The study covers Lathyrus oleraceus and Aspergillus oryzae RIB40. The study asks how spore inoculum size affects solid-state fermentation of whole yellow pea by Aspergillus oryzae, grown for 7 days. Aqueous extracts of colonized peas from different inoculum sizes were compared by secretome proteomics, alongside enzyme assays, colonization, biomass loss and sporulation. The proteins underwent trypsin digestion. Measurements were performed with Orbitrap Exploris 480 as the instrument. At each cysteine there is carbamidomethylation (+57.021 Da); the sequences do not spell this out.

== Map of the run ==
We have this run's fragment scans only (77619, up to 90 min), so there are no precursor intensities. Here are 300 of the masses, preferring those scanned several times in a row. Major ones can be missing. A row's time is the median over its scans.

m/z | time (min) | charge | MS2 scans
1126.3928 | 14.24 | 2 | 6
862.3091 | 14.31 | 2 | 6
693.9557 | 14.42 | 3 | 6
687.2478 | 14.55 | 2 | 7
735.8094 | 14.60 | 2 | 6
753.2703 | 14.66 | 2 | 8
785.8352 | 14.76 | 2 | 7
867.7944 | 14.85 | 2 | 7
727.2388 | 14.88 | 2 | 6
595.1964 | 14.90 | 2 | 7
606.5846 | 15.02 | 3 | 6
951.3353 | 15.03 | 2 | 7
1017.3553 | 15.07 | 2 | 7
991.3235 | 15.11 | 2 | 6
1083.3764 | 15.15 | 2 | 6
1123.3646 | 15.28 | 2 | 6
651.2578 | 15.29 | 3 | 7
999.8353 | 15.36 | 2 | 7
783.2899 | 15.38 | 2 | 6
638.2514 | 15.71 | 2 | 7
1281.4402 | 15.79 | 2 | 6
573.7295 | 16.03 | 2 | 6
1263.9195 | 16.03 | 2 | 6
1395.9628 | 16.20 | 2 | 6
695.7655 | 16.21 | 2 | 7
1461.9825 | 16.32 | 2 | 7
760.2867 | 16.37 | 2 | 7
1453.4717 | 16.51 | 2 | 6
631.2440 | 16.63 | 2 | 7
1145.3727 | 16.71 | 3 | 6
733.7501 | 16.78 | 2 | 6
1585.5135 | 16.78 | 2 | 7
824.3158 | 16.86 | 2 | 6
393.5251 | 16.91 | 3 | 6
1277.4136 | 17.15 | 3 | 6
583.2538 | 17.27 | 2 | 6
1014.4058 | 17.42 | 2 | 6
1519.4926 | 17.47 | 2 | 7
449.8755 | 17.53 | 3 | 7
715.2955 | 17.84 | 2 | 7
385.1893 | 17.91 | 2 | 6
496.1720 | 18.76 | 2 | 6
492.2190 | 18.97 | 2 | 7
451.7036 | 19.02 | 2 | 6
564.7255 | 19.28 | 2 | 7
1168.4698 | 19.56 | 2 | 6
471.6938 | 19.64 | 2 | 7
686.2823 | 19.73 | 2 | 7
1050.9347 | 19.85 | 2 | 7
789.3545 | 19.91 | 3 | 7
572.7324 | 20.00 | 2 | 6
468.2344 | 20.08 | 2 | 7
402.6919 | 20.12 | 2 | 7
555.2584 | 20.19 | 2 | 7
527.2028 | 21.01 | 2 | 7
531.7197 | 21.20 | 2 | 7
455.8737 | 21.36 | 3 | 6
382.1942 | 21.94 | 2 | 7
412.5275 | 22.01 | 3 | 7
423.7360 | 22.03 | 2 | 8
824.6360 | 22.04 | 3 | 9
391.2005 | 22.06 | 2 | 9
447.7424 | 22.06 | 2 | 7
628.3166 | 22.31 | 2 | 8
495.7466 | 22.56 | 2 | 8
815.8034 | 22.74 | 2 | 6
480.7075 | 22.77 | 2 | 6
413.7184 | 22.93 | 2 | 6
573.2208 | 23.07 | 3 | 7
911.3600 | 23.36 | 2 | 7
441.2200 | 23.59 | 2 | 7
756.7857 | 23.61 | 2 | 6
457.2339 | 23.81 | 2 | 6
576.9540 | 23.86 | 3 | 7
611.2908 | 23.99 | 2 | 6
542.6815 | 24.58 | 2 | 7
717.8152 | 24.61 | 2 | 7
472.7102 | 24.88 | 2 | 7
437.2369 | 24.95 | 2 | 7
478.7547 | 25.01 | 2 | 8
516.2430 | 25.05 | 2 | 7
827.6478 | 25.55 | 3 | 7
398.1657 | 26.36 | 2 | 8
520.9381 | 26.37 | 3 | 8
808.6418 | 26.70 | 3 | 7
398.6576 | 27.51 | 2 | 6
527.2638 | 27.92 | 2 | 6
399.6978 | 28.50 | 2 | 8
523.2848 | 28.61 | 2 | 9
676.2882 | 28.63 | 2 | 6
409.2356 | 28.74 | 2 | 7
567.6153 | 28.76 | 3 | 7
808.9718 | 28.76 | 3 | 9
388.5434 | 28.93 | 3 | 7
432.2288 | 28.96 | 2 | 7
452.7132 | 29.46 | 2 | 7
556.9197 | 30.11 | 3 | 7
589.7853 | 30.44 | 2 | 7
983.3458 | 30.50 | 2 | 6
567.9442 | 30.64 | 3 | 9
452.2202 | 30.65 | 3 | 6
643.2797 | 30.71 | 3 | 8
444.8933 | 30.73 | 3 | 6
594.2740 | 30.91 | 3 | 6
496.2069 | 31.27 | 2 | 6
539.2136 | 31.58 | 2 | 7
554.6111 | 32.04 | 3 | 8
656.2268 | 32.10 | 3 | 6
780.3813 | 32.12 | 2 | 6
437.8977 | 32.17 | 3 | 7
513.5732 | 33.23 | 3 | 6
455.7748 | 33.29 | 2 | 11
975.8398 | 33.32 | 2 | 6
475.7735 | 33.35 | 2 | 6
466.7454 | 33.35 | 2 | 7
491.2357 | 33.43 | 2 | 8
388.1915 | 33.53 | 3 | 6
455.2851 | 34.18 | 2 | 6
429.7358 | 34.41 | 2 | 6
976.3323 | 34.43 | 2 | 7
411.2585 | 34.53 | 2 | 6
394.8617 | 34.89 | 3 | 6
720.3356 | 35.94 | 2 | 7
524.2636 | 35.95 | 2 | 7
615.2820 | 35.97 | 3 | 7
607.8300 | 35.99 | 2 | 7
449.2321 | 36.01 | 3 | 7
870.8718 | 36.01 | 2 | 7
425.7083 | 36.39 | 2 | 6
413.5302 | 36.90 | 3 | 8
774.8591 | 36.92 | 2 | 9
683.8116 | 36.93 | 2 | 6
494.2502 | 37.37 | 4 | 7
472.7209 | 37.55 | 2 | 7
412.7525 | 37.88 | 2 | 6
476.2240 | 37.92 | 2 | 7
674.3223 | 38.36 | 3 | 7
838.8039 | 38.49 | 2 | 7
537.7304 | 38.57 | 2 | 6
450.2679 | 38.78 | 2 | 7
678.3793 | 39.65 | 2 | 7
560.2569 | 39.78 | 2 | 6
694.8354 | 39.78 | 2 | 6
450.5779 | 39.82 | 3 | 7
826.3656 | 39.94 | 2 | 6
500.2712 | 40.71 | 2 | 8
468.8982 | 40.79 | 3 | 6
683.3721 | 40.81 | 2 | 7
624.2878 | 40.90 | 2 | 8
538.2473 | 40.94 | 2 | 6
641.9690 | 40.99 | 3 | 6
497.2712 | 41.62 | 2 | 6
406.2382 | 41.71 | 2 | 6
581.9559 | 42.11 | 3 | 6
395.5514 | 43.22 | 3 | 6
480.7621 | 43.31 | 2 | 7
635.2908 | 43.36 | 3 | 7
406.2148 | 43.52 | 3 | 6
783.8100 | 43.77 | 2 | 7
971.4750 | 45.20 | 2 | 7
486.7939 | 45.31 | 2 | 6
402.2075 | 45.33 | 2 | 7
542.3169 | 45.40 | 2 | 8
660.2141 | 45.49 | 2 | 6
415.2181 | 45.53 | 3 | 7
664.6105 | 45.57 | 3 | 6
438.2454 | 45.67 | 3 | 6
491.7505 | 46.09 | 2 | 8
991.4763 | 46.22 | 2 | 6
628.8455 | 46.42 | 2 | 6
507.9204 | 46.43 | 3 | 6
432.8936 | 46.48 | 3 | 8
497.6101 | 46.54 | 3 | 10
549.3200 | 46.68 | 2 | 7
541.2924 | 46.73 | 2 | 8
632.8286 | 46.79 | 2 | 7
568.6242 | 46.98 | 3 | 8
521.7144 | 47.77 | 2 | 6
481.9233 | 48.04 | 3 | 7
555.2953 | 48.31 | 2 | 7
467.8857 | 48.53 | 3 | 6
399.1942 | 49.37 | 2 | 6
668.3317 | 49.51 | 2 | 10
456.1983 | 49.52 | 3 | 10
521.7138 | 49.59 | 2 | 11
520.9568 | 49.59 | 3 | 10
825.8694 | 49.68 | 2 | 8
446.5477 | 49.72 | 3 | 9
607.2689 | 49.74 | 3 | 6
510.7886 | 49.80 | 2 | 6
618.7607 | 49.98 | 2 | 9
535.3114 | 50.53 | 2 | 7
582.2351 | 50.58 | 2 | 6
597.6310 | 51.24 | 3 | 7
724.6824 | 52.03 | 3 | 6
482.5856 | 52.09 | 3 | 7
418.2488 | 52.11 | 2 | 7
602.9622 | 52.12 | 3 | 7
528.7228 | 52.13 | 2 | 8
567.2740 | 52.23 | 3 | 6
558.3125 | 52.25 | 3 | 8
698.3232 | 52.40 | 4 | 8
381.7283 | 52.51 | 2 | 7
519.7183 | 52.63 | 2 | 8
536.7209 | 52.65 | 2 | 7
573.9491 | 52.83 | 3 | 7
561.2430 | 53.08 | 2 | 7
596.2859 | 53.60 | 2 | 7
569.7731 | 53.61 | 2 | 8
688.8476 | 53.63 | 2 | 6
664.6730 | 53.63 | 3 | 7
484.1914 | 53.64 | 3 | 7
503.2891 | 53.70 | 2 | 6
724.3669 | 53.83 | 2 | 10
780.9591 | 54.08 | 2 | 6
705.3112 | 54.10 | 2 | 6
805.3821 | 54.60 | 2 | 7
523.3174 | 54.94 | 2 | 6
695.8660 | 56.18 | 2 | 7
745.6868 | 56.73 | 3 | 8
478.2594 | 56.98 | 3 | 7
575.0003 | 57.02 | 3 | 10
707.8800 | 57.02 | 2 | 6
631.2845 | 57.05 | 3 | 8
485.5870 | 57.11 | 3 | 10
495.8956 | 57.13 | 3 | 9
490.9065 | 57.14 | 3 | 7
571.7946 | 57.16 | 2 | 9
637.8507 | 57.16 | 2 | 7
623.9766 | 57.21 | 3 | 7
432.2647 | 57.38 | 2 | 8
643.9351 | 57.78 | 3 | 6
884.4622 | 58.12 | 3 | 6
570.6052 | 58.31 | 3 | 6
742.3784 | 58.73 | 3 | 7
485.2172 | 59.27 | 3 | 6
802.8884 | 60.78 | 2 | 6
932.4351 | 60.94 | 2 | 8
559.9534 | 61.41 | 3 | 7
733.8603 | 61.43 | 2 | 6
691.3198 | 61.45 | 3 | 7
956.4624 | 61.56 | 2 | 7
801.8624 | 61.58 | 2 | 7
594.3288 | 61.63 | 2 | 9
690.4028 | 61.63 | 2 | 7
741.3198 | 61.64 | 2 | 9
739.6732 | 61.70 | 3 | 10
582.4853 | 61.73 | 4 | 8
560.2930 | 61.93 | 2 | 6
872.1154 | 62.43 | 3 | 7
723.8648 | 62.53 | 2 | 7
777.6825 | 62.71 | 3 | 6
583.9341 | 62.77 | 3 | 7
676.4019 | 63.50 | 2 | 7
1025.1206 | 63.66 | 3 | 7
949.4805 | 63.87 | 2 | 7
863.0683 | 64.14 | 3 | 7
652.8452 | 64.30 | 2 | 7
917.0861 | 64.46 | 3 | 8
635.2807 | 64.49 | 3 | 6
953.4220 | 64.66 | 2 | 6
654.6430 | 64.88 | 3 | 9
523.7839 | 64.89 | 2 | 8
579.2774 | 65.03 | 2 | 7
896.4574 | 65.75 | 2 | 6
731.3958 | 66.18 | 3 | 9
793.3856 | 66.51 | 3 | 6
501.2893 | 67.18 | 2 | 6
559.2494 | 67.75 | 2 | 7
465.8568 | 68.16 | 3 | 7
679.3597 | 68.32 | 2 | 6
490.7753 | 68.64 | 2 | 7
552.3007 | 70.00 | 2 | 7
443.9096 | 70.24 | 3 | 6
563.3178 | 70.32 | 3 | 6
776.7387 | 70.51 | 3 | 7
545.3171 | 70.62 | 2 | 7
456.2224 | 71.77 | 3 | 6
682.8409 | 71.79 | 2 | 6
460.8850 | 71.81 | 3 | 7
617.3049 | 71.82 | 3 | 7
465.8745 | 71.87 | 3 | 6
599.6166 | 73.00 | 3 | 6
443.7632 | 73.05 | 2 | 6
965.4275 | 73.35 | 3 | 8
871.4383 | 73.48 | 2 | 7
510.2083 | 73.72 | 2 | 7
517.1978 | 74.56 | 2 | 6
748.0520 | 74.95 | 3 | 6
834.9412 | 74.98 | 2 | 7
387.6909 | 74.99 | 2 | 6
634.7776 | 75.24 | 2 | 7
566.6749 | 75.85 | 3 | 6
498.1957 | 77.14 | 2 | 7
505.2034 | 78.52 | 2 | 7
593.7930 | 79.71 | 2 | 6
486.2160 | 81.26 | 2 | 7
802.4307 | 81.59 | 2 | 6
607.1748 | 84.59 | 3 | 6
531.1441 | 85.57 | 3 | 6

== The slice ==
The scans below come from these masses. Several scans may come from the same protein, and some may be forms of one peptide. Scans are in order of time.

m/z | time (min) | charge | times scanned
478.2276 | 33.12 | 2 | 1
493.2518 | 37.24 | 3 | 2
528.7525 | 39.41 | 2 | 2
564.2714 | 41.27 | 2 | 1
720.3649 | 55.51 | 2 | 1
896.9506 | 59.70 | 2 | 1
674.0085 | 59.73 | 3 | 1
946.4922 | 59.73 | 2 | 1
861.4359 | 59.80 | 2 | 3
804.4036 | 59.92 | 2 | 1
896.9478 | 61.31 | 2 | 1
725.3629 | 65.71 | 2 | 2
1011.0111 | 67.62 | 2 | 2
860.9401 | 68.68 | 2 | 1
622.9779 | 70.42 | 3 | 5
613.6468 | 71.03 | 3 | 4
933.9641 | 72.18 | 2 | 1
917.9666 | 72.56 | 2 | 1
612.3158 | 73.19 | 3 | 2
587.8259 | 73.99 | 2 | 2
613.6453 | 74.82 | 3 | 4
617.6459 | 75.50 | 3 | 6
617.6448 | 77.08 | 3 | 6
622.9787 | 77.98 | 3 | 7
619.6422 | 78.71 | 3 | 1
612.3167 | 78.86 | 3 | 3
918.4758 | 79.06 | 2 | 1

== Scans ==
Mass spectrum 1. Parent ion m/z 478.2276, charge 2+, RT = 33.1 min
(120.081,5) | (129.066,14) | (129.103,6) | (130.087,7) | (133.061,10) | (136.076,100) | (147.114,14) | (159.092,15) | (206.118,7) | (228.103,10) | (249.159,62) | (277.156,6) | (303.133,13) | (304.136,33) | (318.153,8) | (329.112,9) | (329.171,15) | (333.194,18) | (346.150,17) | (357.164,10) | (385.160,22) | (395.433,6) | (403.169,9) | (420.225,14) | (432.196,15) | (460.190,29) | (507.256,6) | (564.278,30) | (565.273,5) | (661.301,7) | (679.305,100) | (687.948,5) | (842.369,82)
ID: IYDGSSWK - 0.99
Matched peaks:
y1	147.114
y2	333.194
y3	420.225
y4	507.256
y5	564.278
y6	679.305
y7	842.369
b2	277.156
y1-18	129.103
y1-17	130.087
y6-18	661.301
a2	249.159
immonium Y	136.076
immonium W	159.092

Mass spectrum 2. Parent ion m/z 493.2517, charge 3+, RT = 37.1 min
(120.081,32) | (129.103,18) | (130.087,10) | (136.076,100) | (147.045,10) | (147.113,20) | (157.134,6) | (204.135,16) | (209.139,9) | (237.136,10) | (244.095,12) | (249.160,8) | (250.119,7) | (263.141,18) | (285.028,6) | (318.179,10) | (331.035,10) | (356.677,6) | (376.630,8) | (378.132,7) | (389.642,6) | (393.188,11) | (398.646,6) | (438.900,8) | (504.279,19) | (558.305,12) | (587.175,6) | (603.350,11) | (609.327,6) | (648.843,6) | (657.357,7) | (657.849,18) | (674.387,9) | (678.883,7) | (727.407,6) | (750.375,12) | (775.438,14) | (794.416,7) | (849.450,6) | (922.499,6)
ID: YPGTHFTAVSVNGK - 0.99
Matched peaks:
y1	147.113
y2	204.135
y3	318.179
y5	504.279
y6	603.350
y7	674.387
y8	775.438
y9	922.499
y12(2+)	609.327
y13(2+)	657.849
y13(3+)	438.900
y1-18	129.103
y1-17	130.087
y7-17	657.357
y13-18(2+)	648.843
PGTH internal	393.188
immonium F	120.081
immonium Y	136.076

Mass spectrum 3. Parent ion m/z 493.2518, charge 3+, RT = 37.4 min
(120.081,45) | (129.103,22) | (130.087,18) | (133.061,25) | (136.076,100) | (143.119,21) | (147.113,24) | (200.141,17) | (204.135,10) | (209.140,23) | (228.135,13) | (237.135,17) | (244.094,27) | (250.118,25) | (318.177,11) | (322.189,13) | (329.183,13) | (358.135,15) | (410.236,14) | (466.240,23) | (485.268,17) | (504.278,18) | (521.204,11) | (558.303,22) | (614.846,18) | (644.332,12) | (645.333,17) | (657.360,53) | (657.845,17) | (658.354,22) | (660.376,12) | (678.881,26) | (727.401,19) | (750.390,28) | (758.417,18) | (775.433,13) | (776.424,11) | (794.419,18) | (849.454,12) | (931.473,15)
The same precursor as scan 2 and at about the same time. The peaks in common include scan 2's y1, y2, y3, y5, y8 and y13(2+).
ID: YPGTHFTAVSVNGK - 0.90
Matched peaks:
y1	147.113
y2	204.135
y3	318.177
y5	504.278
y8	775.433
y13(2+)	657.845
y1-18	129.103
y1-17	130.087
y7-17	657.360
y7-17(2+)	329.183
immonium F	120.081
immonium Y	136.076

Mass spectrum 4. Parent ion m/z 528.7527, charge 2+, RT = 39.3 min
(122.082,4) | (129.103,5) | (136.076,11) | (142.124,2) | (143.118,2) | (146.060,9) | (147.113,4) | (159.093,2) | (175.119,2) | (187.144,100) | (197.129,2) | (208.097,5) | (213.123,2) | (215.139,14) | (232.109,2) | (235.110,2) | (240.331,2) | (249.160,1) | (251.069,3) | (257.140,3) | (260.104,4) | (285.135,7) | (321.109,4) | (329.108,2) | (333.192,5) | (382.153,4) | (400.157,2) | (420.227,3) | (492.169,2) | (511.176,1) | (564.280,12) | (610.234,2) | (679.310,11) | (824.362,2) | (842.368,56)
Relative to scan 1, this peptide measures about 101.05 Da heavier. Shared peaks include scan 1's y1, y2, y3, y5, y6 and y7.
ID: TIYDGSSWK - 0.99
Matched peaks:
y1	147.113
y2	333.192
y3	420.227
y5	564.280
y6	679.310
y7	842.368
b2	215.139
y1-18	129.103
y7-18	824.362
b2-18	197.129
a2	187.144
immonium Y	136.076
immonium W	159.093

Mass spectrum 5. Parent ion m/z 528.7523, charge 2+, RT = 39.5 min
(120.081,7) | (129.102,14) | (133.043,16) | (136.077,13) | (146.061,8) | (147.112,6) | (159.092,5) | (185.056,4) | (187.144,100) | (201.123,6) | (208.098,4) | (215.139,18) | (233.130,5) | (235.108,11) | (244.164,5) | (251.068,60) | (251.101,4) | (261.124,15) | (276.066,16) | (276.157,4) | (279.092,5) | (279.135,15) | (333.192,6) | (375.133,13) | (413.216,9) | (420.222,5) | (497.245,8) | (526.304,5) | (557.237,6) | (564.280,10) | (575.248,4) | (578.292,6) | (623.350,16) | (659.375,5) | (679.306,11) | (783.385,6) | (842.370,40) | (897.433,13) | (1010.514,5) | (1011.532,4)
Same precursor as scan 4 and at about the same time. Shared peaks include scan 4's b2, y1, y2, y3, y5, y6 and y7.
ID: TIYDGSSWK - 0.99
Matched peaks:
y1	147.112
y2	333.192
y3	420.222
y5	564.280
y6	679.306
y7	842.370
b2	215.139
y1-18	129.102
a2	187.144
immonium Y	136.077
immonium W	159.092

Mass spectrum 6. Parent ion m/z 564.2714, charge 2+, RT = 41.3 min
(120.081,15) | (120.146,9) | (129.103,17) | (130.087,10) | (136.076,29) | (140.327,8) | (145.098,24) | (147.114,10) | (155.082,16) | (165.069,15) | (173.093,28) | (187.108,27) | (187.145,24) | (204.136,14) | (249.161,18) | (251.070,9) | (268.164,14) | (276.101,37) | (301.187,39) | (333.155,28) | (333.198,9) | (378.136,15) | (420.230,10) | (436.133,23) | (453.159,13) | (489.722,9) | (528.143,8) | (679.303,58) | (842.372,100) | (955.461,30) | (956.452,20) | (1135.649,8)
Against scan 4, the neutral mass is about 71.04 Da heavier. The peaks in common include scan 4's y1, y2, y3, y6 and y7.
ID: ATIYDGSSWK - 0.99
Matched peaks:
y1	147.114
y2	333.198
y3	420.230
y6	679.303
y7	842.372
y8	955.461
b2	173.093
y1-18	129.103
y1-17	130.087
b2-18	155.082
b3-18	268.164
a2	145.098
immonium Y	136.076

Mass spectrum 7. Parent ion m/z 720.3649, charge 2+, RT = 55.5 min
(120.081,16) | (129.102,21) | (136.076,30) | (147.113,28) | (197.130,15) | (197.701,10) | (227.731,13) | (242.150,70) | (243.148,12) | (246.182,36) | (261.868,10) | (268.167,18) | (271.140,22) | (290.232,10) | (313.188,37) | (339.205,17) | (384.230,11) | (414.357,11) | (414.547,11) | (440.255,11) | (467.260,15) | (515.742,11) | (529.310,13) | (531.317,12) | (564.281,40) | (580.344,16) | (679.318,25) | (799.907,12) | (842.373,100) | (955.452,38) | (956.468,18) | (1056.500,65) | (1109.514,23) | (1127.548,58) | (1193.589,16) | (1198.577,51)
Relative to scan 6, this peptide measures about 312.19 Da heavier. Recurring here: scan 6's y1, y6, y7 and y8.
ID: GAIAATIYDGSSWK - 0.99
Matched peaks:
y1	147.113
y5	564.281
y6	679.318
y7	842.373
y8	955.452
y9	1056.500
y10	1127.548
y11	1198.577
b3	242.150
b4	313.188
b5	384.230
y1-18	129.102
y10-18	1109.514
b6-18	467.260
b7-18	580.344
immonium Y	136.076

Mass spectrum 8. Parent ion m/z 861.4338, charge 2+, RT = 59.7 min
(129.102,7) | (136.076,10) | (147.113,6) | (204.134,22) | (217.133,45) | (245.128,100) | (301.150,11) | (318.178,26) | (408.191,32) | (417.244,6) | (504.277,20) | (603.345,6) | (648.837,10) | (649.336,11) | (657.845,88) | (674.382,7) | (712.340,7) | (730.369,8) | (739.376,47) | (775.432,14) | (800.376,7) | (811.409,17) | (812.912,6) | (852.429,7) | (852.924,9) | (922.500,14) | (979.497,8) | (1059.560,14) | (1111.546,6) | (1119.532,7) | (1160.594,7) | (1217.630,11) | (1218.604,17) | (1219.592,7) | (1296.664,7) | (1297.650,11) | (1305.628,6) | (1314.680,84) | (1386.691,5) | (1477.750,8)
Relative to scan 3, this peptide measures about 244.12 Da heavier. The peaks in common include scan 3's y1, y2, y3, y5, y8 and y13(2+).
ID: PFYPGTHFTAVSVNGK - 0.99
Matched peaks:
y1	147.113
y2	204.134
y3	318.178
y4	417.244
y5	504.277
y6	603.345
y7	674.382
y8	775.432
y9	922.500
y10	1059.560
y11	1160.594
y12	1217.630
y13	1314.680
y13(2+)	657.845
y14	1477.750
y14(2+)	739.376
y15(2+)	812.912
b2	245.128
b3	408.191
b7	800.376
b10	1119.532
b11	1218.604
b12	1305.628
y1-18	129.102
y3-17	301.150
y13-18	1296.664
y13-17	1297.650
y13-18(2+)	648.837
y13-17(2+)	649.336
y14-18(2+)	730.369
b13-18	1386.691
a2	217.133
p-18(2+)	852.429
p-17(2+)	852.924
immonium Y	136.076

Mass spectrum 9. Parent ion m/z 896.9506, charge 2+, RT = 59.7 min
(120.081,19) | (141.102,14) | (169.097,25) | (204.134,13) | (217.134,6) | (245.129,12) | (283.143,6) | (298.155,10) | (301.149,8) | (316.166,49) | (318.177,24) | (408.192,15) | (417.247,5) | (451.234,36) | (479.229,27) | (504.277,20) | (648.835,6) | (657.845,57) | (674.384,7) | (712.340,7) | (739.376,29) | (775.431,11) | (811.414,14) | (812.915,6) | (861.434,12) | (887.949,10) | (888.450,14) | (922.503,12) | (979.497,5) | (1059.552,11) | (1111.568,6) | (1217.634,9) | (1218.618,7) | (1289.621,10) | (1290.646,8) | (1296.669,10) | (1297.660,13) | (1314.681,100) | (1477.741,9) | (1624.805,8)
Relative to scan 8, the neutral mass is about 71.03 Da heavier. Shared peaks include that scan's y9, y10, y12, y13, y13(2+), y14, y14(2+) and y15(2+). Shifted by that mass: scan 8's b2 to 316.166 (b3 here), b3 to 479.229 (b4 here), b11 to 1289.621 (b12 here).
ID: APFYPGTHFTAVSVNGK - 0.99
Matched peaks:
y2	204.134
y3	318.177
y4	417.247
y5	504.277
y7	674.384
y8	775.431
y9	922.503
y10	1059.552
y12	1217.634
y13	1314.681
y13(2+)	657.845
y14	1477.741
y14(2+)	739.376
y15	1624.805
y15(2+)	812.915
y16(2+)	861.434
b2	169.097
b3	316.166
b4	479.229
b12	1289.621
y3-17	301.149
y13-18	1296.669
y13-17	1297.660
y13-18(2+)	648.835
b3-18	298.155
a2	141.102
a4	451.234
p-18(2+)	887.949
p-17(2+)	888.450
PF-28 internal	217.134
PF internal	245.129
PFY internal	408.192
immonium F	120.081

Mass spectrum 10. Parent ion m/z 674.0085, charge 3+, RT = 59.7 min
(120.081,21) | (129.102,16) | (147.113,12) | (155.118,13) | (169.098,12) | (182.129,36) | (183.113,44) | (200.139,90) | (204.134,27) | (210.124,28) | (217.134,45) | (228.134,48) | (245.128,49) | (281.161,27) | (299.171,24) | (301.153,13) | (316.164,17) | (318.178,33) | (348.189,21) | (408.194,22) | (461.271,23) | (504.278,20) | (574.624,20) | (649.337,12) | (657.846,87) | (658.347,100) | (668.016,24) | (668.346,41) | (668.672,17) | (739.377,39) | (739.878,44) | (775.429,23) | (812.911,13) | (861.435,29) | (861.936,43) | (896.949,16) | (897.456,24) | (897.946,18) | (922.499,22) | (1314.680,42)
Relative to scan 9, this peptide measures about 227.12 Da heavier. The peaks in common include that scan's y5, y8, y9, y13, y13(2+), y14(2+), y15(2+) and y16(2+).
ID: QVAPFYPGTHFTAVSVNGK - 0.90
Matched peaks:
y1	147.113
y2	204.134
y3	318.178
y5	504.278
y8	775.429
y9	922.499
y13	1314.680
y13(2+)	657.846
y14(2+)	739.377
y15(2+)	812.911
y16(2+)	861.435
y16(3+)	574.624
y17(2+)	896.949
b2	228.134
b3	299.171
y1-18	129.102
y3-17	301.153
y13-17(2+)	649.337
b2-18	210.124
b3-18	281.161
a2	200.139
p-18(3+)	668.016
p-17(3+)	668.346
AP internal	169.098
PF-28 internal	217.134
PF internal	245.128
APF internal	316.164
PFY internal	408.194
immonium F	120.081
y13(2+) 13C	658.347
y14(2+) 13C	739.878
y16(2+) 13C	861.936
y17(2+) 13C	897.456

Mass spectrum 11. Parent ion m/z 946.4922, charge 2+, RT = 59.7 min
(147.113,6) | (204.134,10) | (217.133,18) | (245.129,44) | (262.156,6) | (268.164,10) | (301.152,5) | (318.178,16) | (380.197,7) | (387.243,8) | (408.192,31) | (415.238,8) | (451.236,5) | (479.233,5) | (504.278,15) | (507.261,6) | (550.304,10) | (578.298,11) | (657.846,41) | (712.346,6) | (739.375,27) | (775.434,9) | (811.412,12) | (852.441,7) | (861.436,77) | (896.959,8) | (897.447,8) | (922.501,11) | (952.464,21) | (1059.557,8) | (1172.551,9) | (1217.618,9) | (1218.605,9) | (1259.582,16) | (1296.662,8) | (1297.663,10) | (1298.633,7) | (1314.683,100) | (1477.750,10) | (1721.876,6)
Against scan 9, this peptide measures about 99.08 Da heavier. Shared peaks include that scan's y9, y10, y12, y13, y13(2+), y14, y14(2+) and y16(2+). Shifted by that mass: that scan's b3 to 415.238 (b4 here), b4 to 578.298 (b5 here).
ID: VAPFYPGTHFTAVSVNGK - 0.99
Matched peaks:
y1	147.113
y2	204.134
y3	318.178
y5	504.278
y8	775.434
y9	922.501
y10	1059.557
y12	1217.618
y13	1314.683
y13(2+)	657.846
y14	1477.750
y14(2+)	739.375
y16	1721.876
y16(2+)	861.436
y17(2+)	896.959
b3	268.164
b4	415.238
b5	578.298
b11	1218.605
y3-17	301.152
y13-18	1296.662
y13-17	1297.663
y16-18(2+)	852.441
b9-18	952.464
a4	387.243
a5	550.304
PF-28 internal	217.133
PF internal	245.129
PFY internal	408.192
APFY internal	479.233

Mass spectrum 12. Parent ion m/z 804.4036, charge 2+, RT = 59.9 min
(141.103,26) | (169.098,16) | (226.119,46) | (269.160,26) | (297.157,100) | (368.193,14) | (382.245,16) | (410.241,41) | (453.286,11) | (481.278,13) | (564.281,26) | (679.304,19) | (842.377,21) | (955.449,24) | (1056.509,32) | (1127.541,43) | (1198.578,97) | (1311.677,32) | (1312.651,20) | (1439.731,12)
Compared with scan 7, the neutral mass is about 168.08 Da heavier. Shared peaks include scan 7's y5, y6, y7, y8, y9, y10 and y11.
ID: PAGAIAATIYDGSSWK - 0.99
Matched peaks:
y5	564.281
y6	679.304
y7	842.377
y8	955.449
y9	1056.509
y10	1127.541
y11	1198.578
y12	1311.677
y14	1439.731
b2	169.098
b3	226.119
b4	297.157
b5	410.241
b6	481.278
a2	141.103
a4	269.160
a5	382.245
a6	453.286

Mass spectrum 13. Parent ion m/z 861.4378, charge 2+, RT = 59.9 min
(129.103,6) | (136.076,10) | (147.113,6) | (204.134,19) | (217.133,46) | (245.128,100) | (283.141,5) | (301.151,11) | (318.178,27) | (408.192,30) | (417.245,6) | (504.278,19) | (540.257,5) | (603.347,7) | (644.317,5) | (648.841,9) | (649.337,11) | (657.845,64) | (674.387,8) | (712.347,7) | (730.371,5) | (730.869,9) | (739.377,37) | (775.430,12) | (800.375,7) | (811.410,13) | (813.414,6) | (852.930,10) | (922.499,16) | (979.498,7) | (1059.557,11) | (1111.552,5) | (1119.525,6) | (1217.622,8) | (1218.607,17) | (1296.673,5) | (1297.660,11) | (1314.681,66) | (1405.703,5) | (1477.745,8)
The same precursor as scan 8 and at about the same time. Shared peaks include that scan's y8, y9, y10, y12, y13, y13(2+), y14 and y14(2+).
ID: PFYPGTHFTAVSVNGK - 0.99
Matched peaks:
y1	147.113
y2	204.134
y3	318.178
y4	417.245
y5	504.278
y6	603.347
y7	674.387
y8	775.430
y9	922.499
y10	1059.557
y12	1217.622
y13	1314.681
y13(2+)	657.845
y14	1477.745
y14(2+)	739.377
b2	245.128
b3	408.192
b7	800.375
b10	1119.525
y1-18	129.103
y3-17	301.151
y13-18	1296.673
y13-17	1297.660
y13-18(2+)	648.841
y13-17(2+)	649.337
y14-18(2+)	730.371
y14-17(2+)	730.869
b12-18(2+)	644.317
a2	217.133
p-17(2+)	852.930
PGTHF internal	540.257
immonium Y	136.076

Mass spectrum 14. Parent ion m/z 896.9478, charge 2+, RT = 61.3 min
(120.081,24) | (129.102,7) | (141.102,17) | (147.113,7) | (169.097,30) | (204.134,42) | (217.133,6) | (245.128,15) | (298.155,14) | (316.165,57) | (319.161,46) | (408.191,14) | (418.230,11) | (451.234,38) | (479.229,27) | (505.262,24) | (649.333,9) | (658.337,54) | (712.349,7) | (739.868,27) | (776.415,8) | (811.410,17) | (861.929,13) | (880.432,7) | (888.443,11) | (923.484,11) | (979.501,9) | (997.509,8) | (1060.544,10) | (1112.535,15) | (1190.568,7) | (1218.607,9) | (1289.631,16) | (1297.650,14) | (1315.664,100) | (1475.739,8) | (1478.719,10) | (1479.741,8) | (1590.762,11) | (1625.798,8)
Same precursor as scan 9, but 2 min later. Recurring here: that scan's b2, b3, b4, b12 and y2.
ID: APFYPGTHFTAVSVNGK - 0.99
Matched peaks:
y1	147.113
y2	204.134
b2	169.097
b3	316.165
b4	479.229
b11	1190.568
b12	1289.631
b14	1475.739
y1-18	129.102
y13-17	1297.650
y13-17(2+)	649.333
b3-18	298.155
a2	141.102
a4	451.234
p-17(2+)	888.443
PFY internal	408.191
immonium F	120.081

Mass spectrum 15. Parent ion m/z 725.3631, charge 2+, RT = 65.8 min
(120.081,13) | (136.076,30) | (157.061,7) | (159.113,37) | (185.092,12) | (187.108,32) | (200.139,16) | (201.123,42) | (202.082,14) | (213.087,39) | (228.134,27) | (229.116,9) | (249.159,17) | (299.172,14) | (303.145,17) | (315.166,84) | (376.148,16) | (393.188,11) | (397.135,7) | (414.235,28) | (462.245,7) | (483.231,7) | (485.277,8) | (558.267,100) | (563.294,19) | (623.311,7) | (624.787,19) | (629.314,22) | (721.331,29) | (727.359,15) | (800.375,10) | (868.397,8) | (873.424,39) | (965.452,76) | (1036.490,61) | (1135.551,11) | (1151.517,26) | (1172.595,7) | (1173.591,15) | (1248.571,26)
ID: SVQVAPFYPGTHF - 0.99
Matched peaks:
y2	303.145
y5	558.267
y6	721.331
y7	868.397
y8	965.452
y8(2+)	483.231
y9	1036.490
y10	1135.551
b2	187.108
b3	315.166
b4	414.235
b5	485.277
y11-18(2+)	623.311
a2	159.113
VQ-28 internal	200.139
VQ internal	228.134
QVA internal	299.172
PGTH internal	393.188
immonium F	120.081
immonium Y	136.076

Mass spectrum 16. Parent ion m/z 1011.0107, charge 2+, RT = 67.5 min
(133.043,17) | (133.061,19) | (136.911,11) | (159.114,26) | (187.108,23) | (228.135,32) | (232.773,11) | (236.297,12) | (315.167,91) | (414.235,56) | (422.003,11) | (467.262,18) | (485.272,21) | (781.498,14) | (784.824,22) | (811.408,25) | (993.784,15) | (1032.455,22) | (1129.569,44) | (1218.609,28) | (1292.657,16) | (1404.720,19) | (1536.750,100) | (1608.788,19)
Against scan 15, this peptide measures about 571.30 Da heavier. The peaks in common include that scan's b2, b3, b4 and b5. Moved by the same mass: scan 15's y5 to 1129.569 (y11 here), y8 to 1536.750 (y14 here).
ID: SVQVAPFYPGTHFTAVSVN - 0.90
Matched peaks:
y1	133.061
y11	1129.569
y14	1536.750
b2	187.108
b3	315.167
b4	414.235
b5	485.272
b5-18	467.262
a2	159.114
VQ internal	228.135

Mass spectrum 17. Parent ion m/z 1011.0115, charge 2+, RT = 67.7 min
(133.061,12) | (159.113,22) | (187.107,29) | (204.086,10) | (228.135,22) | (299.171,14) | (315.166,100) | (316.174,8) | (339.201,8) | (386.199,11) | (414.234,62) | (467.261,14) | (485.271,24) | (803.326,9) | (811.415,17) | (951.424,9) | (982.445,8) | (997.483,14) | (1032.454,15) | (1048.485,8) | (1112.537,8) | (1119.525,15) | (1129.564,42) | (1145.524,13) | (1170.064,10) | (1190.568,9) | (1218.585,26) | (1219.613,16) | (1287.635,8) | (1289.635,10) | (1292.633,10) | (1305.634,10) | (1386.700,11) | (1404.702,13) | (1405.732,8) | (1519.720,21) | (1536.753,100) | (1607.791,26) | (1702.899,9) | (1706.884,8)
Same precursor as scan 16 and at about the same time. Shared peaks include that scan's b2, b3, b4, b5, y1, y11 and y14.
ID: SVQVAPFYPGTHFTAVSVN - 0.90
Matched peaks:
y1	133.061
y11	1129.564
y12	1292.633
y14	1536.753
y15	1607.791
y16	1706.884
b2	187.107
b3	315.166
b4	414.234
b5	485.271
y11-17	1112.537
y14-17	1519.720
b5-18	467.261
a2	159.113
VQ internal	228.135
QVA internal	299.171

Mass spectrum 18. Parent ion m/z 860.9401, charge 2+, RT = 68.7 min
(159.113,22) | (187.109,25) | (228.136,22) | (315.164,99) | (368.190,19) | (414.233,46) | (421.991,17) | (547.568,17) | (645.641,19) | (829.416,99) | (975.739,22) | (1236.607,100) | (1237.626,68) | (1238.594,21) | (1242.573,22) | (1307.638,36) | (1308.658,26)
Relative to scan 15, this peptide measures about 271.15 Da heavier. Shared peaks include scan 15's b2, b3 and b4. Moved by the same mass: scan 15's y5 to 829.416 (y8 here), y8 to 1236.607 (y11 here), y9 to 1307.638 (y12 here).
ID: SVQVAPFYPGTHFTAV - 0.90
Matched peaks:
y8	829.416
y11	1236.607
y12	1307.638
b2	187.109
b3	315.164
b4	414.233
a2	159.113
VQ internal	228.136

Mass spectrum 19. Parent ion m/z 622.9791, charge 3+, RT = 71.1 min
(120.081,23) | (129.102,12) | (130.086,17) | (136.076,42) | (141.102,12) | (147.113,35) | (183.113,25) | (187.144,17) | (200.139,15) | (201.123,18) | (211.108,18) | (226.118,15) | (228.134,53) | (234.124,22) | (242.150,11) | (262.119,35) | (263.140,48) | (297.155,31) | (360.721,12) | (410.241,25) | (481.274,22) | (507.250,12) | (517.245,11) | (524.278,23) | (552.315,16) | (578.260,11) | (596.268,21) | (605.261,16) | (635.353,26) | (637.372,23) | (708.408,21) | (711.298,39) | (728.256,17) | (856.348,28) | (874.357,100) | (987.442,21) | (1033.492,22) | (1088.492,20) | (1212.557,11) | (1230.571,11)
ID: LNPAGAIAATIYDGSSW[Dioxidation]K - 0.85 or anything else - 0.15
Matched peaks:
y1	147.113
y5	596.268
y6	711.298
y7	874.357
y8	987.442
y9	1088.492
y11	1230.571
b2	228.134
b6	524.278
b7	637.372
b8	708.408
y1-18	129.102
y1-17	130.086
y5-18	578.260
y7-18	856.348
y11-18	1212.557
b2-17	211.108
b6-17	507.250
a2	200.139
PAG internal	226.118
GAI internal	242.150
PAGA internal	297.155
PAGAI internal	410.241
PAGAIA internal	481.274
immonium Y	136.076

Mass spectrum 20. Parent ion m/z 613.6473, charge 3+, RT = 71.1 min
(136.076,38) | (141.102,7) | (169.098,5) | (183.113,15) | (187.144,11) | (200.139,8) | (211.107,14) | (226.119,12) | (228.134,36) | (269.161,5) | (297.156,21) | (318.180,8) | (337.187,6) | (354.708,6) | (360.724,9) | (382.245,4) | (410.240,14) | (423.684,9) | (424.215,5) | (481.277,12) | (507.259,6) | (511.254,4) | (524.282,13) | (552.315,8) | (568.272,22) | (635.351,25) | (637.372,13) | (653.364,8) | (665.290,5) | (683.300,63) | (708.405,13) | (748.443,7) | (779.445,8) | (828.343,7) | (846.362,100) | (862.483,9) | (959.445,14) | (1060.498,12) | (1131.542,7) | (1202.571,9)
Compared with scan 19, the neutral mass is about 28.00 Da lighter. The peaks in common include that scan's b2, b6, b7 and b8. Moved by the same mass: scan 19's y5 to 568.272, y6 to 683.300, y7 to 846.362, y8 to 959.445, y9 to 1060.498.
ID: LNPAGAIAATIYDGSSW[Trp->Kynurenin]K - 0.90
Matched peaks:
y2	337.187
y2(2+)	169.098
y3	424.215
y4	511.254
y5	568.272
y6	683.300
y7	846.362
y7(2+)	423.684
y8	959.445
y9	1060.498
y10	1131.542
y11	1202.571
b2	228.134
b6	524.282
b7	637.372
b8	708.405
b9	779.445
y6-18	665.290
y7-18	828.343
b2-17	211.107
b6-17	507.259
b10-18	862.483
a2	200.139
PAG internal	226.119
PAGA internal	297.156
PAGAI internal	410.240
PAGAIA internal	481.277
immonium Y	136.076

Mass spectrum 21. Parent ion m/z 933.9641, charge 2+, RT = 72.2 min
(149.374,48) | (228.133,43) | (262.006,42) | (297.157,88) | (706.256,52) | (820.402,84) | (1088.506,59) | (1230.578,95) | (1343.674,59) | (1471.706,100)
ID: LNPAGAIAATIYDGSSW[Dioxidation]K - 0.35 or anything else - 0.65
Matched peaks:
y9	1088.506
y11	1230.578
y12	1343.674
y14	1471.706
y16(2+)	820.402
b2	228.133
PAGA internal	297.157

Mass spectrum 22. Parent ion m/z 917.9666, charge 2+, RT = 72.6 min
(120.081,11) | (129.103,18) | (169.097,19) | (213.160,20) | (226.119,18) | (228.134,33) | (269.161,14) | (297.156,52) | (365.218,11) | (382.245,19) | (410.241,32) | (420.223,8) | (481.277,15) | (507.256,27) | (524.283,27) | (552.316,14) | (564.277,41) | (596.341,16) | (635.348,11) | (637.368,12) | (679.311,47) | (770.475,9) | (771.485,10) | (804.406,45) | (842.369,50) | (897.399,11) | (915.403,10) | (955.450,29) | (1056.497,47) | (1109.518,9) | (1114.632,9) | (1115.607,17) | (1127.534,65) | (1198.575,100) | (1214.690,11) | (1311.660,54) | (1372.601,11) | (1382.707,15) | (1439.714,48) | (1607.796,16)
Relative to scan 20, this peptide measures about 4.00 Da lighter. Recurring here: scan 20's b2, b6 and b7. Moved by the same mass: that scan's y3 to 420.223, y4 to 507.256, y5 to 564.277, y6 to 679.311, y7 to 842.369.
ID: LNPAGAIAATIYDGSSWK - 0.99
Matched peaks:
y3	420.223
y4	507.256
y5	564.277
y6	679.311
y7	842.369
y8	955.450
y9	1056.497
y10	1127.534
y11	1198.575
y12	1311.660
y13	1382.707
y14	1439.714
y16	1607.796
y16(2+)	804.406
b2	228.134
b6	524.283
b7	637.368
y1-18	129.103
y10-18	1109.518
PA internal	169.097
PAG internal	226.119
PAGA internal	297.156
PAGAI internal	410.241
PAGAIA internal	481.277

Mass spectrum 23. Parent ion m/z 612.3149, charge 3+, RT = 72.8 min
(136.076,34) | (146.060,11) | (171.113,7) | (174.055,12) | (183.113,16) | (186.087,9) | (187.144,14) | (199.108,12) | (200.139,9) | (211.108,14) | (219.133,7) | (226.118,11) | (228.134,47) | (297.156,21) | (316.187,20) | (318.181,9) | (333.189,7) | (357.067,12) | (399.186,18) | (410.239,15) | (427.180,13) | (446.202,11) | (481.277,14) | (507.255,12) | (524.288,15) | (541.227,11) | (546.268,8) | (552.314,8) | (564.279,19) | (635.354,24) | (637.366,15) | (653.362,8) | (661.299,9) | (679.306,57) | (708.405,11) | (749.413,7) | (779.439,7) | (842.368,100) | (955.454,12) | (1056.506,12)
The same neutral mass as scan 22, in a different charge state and at about the same time. Recurring here: that scan's b6, b7, y4, y5, y6, y7, y8 and y9.
ID: LNPAGAIAATIYDGSSWK - 0.99
Matched peaks:
y2	333.189
y4	507.255
y5	564.279
y6	679.306
y7	842.368
y8	955.454
y9	1056.506
b2	228.134
b6	524.288
b7	637.366
b8	708.405
b9	779.439
y5-18	546.268
y6-18	661.299
b2-17	211.108
a2	200.139
PAG internal	226.118
PAGA internal	297.156
PAGAI internal	410.239
PAGAIA internal	481.277
immonium Y	136.076

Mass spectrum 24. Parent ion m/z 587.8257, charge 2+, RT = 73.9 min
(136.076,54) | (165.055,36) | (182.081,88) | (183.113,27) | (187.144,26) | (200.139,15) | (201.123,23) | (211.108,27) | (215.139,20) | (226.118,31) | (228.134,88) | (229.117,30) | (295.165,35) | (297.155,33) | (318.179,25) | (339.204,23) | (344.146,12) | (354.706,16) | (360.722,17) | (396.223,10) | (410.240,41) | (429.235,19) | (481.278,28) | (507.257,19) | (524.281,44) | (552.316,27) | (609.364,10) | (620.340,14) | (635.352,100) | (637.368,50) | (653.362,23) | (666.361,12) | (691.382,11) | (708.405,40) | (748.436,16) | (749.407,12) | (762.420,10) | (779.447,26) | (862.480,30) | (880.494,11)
Against scan 22, this peptide measures about 660.28 Da lighter. The peaks in common include that scan's b2, b6 and b7. Shifted by that mass: that scan's y7 to 182.081 (y1 here), y8 to 295.165 (y2 here).
ID: LNPAGAIAATIY - 0.99
Matched peaks:
y1	182.081
y2	295.165
b2	228.134
b4	396.223
b6	524.281
b7	637.368
b8	708.405
b9	779.447
b10	880.494
b2-17	211.108
b6-17	507.257
b7-17	620.340
b8-17	691.382
b9-17	762.420
b10-18	862.480
a2	200.139
TI-28 internal	187.144
TI internal	215.139
PAG internal	226.118
PAGA internal	297.155
PAGAI internal	410.240
PAGAIA internal	481.278
immonium Y	136.076

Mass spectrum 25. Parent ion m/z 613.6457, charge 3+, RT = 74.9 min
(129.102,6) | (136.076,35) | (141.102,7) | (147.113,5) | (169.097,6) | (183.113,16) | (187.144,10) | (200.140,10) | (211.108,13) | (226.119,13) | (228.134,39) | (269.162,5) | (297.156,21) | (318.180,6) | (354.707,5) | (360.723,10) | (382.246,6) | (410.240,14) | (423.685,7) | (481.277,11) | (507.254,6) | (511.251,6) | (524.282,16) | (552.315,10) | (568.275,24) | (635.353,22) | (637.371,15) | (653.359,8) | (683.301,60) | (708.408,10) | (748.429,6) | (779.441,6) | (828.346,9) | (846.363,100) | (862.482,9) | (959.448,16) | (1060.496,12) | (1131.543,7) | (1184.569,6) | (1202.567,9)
Same precursor as scan 20, but 4 min later. Recurring here: scan 20's y5, y6, y7, y7(2+), y8, y9, y10 and y11.
ID: LNPAGAIAATIYDGSSW[Trp->Kynurenin]K - 0.85 or anything else - 0.15
Matched peaks:
y1	147.113
y2(2+)	169.097
y4	511.251
y5	568.275
y6	683.301
y7	846.363
y7(2+)	423.685
y8	959.448
y9	1060.496
y10	1131.543
y11	1202.567
b2	228.134
b6	524.282
b7	637.371
b8	708.408
b9	779.441
y1-18	129.102
y7-18	828.346
y11-18	1184.569
b2-17	211.108
b6-17	507.254
b10-18	862.482
a2	200.140
PAG internal	226.119
PAGA internal	297.156
PAGAI internal	410.240
PAGAIA internal	481.277
immonium Y	136.076

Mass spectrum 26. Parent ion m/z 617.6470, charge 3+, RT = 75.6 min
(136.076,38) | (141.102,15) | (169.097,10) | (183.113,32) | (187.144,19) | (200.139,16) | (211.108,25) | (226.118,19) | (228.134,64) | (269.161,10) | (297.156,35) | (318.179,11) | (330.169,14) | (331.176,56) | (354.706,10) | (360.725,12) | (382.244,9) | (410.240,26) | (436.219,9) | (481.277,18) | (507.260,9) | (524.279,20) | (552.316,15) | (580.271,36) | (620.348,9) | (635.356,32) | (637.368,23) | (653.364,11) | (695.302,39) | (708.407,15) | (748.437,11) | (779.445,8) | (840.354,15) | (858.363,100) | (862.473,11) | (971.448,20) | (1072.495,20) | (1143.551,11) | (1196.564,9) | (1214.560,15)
Compared with scan 23, this peptide measures about 16.00 Da heavier. Recurring here: that scan's b2, b6, b7, b8 and b9. Shifted by that mass: that scan's y5 to 580.271, y6 to 695.302, y7 to 858.363, y8 to 971.448, y9 to 1072.495.
ID: LNPAGAIAATIYDGSSW[Oxidation]K - 0.75 or anything else - 0.25
Matched peaks:
y3	436.219
y5	580.271
y6	695.302
y7	858.363
y8	971.448
y9	1072.495
y10	1143.551
y11	1214.560
b2	228.134
b6	524.279
b7	637.368
b8	708.407
b9	779.445
y2-18	331.176
y7-18	840.354
y11-18	1196.564
b2-17	211.108
b6-17	507.260
b7-17	620.348
b10-18	862.473
a2	200.139
PA-28 internal	141.102
PA internal	169.097
PAG internal	226.118
PAGA internal	297.156
PAGAI internal	410.240
PAGAIA internal	481.277
immonium Y	136.076

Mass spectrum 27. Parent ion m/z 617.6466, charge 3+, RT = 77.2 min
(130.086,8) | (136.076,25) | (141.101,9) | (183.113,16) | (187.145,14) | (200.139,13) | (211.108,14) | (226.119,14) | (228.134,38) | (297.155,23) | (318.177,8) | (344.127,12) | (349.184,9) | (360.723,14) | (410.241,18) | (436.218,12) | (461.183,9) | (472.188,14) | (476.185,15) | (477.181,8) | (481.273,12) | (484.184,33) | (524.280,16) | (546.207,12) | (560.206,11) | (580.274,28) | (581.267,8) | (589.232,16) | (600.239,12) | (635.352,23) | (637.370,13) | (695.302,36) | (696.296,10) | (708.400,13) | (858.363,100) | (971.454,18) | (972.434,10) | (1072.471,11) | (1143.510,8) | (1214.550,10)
Against scan 23, this peptide measures about 16.00 Da heavier. Recurring here: scan 23's b2, b6, b7 and b8. Moved by the same mass: scan 23's y2 to 349.184, y5 to 580.274, y6 to 695.302, y7 to 858.363, y8 to 971.454.
ID: LNPAGAIAATIYDGSSW[Oxidation]K - 0.75 or anything else - 0.25
Matched peaks:
y2	349.184
y3	436.218
y5	580.274
y6	695.302
y7	858.363
y8	971.454
y10	1143.510
y11	1214.550
b2	228.134
b6	524.280
b7	637.370
b8	708.400
y1-17	130.086
b2-17	211.108
a2	200.139
PAG internal	226.119
PAGA internal	297.155
PAGAI internal	410.241
PAGAIA internal	481.273
immonium Y	136.076

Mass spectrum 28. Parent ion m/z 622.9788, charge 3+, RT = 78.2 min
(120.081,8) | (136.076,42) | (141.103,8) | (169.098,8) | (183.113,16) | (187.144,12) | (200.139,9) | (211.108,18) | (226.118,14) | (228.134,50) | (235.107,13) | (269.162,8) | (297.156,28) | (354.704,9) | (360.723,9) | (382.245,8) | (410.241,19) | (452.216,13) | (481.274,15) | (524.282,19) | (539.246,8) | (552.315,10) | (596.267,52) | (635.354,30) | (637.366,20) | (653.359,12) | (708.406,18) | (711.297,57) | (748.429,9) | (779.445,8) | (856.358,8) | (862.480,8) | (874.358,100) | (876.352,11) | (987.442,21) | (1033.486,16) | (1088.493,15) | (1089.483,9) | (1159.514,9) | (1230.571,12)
Same precursor as scan 19, but 7 min later. Recurring here: scan 19's b7, b8, y5, y6, y7, y8, y9 and y11.
ID: LNPAGAIAATIYDGSSW[Dioxidation]K - 0.90
Matched peaks:
y3	452.216
y4	539.246
y5	596.267
y6	711.297
y7	874.358
y8	987.442
y9	1088.493
y10	1159.514
y11	1230.571
b2	228.134
b6	524.282
b7	637.366
b8	708.406
b9	779.445
y7-18	856.358
b2-17	211.108
b10-18	862.480
a2	200.139
PA-28 internal	141.103
PA internal	169.098
PAG internal	226.118
PAGA internal	297.156
PAGAI internal	410.241
PAGAIA internal	481.274
immonium Y	136.076

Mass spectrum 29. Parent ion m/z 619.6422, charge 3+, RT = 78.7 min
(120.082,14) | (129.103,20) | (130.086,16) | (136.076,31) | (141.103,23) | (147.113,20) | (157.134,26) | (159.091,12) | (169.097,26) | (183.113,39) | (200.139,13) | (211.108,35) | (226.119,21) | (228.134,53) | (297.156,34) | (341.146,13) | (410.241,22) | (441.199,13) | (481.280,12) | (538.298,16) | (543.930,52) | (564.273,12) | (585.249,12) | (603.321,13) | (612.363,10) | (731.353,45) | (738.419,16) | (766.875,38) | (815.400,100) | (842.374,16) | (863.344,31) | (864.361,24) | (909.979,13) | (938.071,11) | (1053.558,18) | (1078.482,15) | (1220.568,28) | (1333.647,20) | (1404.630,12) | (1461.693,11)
Against scan 23, this peptide measures about 21.98 Da heavier. Recurring here: scan 23's b2 and y5. Shifted by that mass: that scan's y7 to 864.361, y9 to 1078.482.
ID: LNPAGAIAATIYDGSSWK plus a sodium ion in place of a proton (+21.982 Da), site not determined - 0.90
Matched peaks:
y1	147.113
y5	564.273
y7	864.361
y9	1078.482
y11	1220.568
y12	1333.647
y14	1461.693
y14(2+)	731.353
y15(2+)	766.875
y16(2+)	815.400
b2	228.134
y1-18	129.103
y1-17	130.086
b2-17	211.108
a2	200.139
PA-28 internal	141.103
PA internal	169.097
PAG internal	226.119
PAGA internal	297.156
PAGAI internal	410.241
PAGAIA internal	481.280
immonium Y	136.076
immonium W	159.091

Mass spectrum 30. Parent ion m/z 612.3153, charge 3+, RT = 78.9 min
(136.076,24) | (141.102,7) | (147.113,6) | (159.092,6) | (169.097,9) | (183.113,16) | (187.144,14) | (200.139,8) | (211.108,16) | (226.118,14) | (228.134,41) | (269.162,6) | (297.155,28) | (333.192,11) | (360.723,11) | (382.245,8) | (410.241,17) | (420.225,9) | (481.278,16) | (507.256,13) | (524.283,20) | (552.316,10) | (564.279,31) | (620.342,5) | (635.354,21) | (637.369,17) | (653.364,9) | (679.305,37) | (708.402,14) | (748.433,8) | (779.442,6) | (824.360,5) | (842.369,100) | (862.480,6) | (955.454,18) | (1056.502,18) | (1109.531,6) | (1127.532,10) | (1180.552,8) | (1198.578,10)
The same precursor as scan 23, but 6 min later. The peaks in common include that scan's b9, y2, y4, y5, y6, y7, y8 and y9.
ID: LNPAGAIAATIYDGSSWK - 0.99
Matched peaks:
y1	147.113
y2	333.192
y3	420.225
y4	507.256
y5	564.279
y6	679.305
y7	842.369
y8	955.454
y9	1056.502
y10	1127.532
y11	1198.578
b2	228.134
b6	524.283
b7	637.369
b8	708.402
b9	779.442
y7-18	824.360
y10-18	1109.531
b2-17	211.108
b7-17	620.342
b10-18	862.480
a2	200.139
PA-28 internal	141.102
PA internal	169.097
PAG internal	226.118
PAGA internal	297.155
PAGAI internal	410.241
PAGAIA internal	481.278
immonium Y	136.076
immonium W	159.092

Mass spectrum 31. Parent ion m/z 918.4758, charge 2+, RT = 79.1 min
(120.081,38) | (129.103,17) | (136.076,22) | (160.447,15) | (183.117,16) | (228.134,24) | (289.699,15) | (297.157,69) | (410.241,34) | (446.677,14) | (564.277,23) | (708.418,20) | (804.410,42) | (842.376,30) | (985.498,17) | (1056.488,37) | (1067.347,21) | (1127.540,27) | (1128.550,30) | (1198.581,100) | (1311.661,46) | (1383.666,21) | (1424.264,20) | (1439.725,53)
ID: LNPAGAIAATIYDGSSWK via the M+1 peak - 0.90
Matched peaks:
y5	564.277
y7	842.376
y9	1056.488
y10	1127.540
y11	1198.581
y12	1311.661
y14	1439.725
y16(2+)	804.410
b2	228.134
b8	708.418
y1-18	129.103
PAGA internal	297.157
PAGAI internal	410.241
immonium Y	136.076
y10 13C	1128.550

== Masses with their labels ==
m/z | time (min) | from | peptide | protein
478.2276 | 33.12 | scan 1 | IYDGSSWK | sspA
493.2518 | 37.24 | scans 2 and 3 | YPGTHFTAVSVNGK | sspA
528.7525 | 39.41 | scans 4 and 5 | TIYDGSSWK | sspA
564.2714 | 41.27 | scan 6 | ATIYDGSSWK | sspA
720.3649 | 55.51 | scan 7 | GAIAATIYDGSSWK | sspA
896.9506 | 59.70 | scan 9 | APFYPGTHFTAVSVNGK | sspA
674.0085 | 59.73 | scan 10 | QVAPFYPGTHFTAVSVNGK | sspA
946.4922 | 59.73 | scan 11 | VAPFYPGTHFTAVSVNGK | sspA
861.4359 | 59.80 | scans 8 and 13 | PFYPGTHFTAVSVNGK | sspA
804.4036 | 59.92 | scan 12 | PAGAIAATIYDGSSWK | sspA
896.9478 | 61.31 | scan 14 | APFYPGTHFTAVSVNGK | sspA
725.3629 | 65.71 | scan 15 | SVQVAPFYPGTHF | sspA
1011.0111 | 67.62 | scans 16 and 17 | SVQVAPFYPGTHFTAVSVN | sspA
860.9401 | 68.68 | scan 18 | SVQVAPFYPGTHFTAV | sspA
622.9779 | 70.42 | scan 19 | LNPAGAIAATIYDGSSW[Dioxidation]K | sspA
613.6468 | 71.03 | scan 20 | LNPAGAIAATIYDGSSW[Trp->Kynurenin]K | sspA
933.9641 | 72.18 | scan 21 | LNPAGAIAATIYDGSSW[Dioxidation]K (only a guess) | sspA, if the peptide is right
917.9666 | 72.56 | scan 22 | LNPAGAIAATIYDGSSWK | sspA
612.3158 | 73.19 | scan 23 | LNPAGAIAATIYDGSSWK | sspA
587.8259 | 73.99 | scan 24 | LNPAGAIAATIY | sspA
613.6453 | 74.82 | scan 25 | LNPAGAIAATIYDGSSW[Trp->Kynurenin]K | sspA
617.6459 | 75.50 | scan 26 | LNPAGAIAATIYDGSSW[Oxidation]K (uncertain) | sspA, if the peptide is right
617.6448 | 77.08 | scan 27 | LNPAGAIAATIYDGSSW[Oxidation]K (uncertain) | sspA, if the peptide is right
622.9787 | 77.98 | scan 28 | LNPAGAIAATIYDGSSW[Dioxidation]K | sspA
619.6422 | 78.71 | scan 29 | LNPAGAIAATIYDGSSWK with a sodium ion in place of a proton (+21.982 Da); the site is not settled | sspA
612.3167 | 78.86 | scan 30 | LNPAGAIAATIYDGSSWK | sspA
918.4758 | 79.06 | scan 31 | LNPAGAIAATIYDGSSWK via the M+1 peak | sspA

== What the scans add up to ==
- Scans 1, 2, 3, 4, 5, 6, 7, 8, 9, 10, 11, 12, 13, 14, 15, 16, 17, 18, 19, 20, 22, 23, 24, 25, 28, 29, 30 and 31: 15 peptides of SspA (sspA, C5H8J4). These scans cover residues 252-272 and 280-297 of its 305 residues. Scans 21, 26 and 27 may belong here too.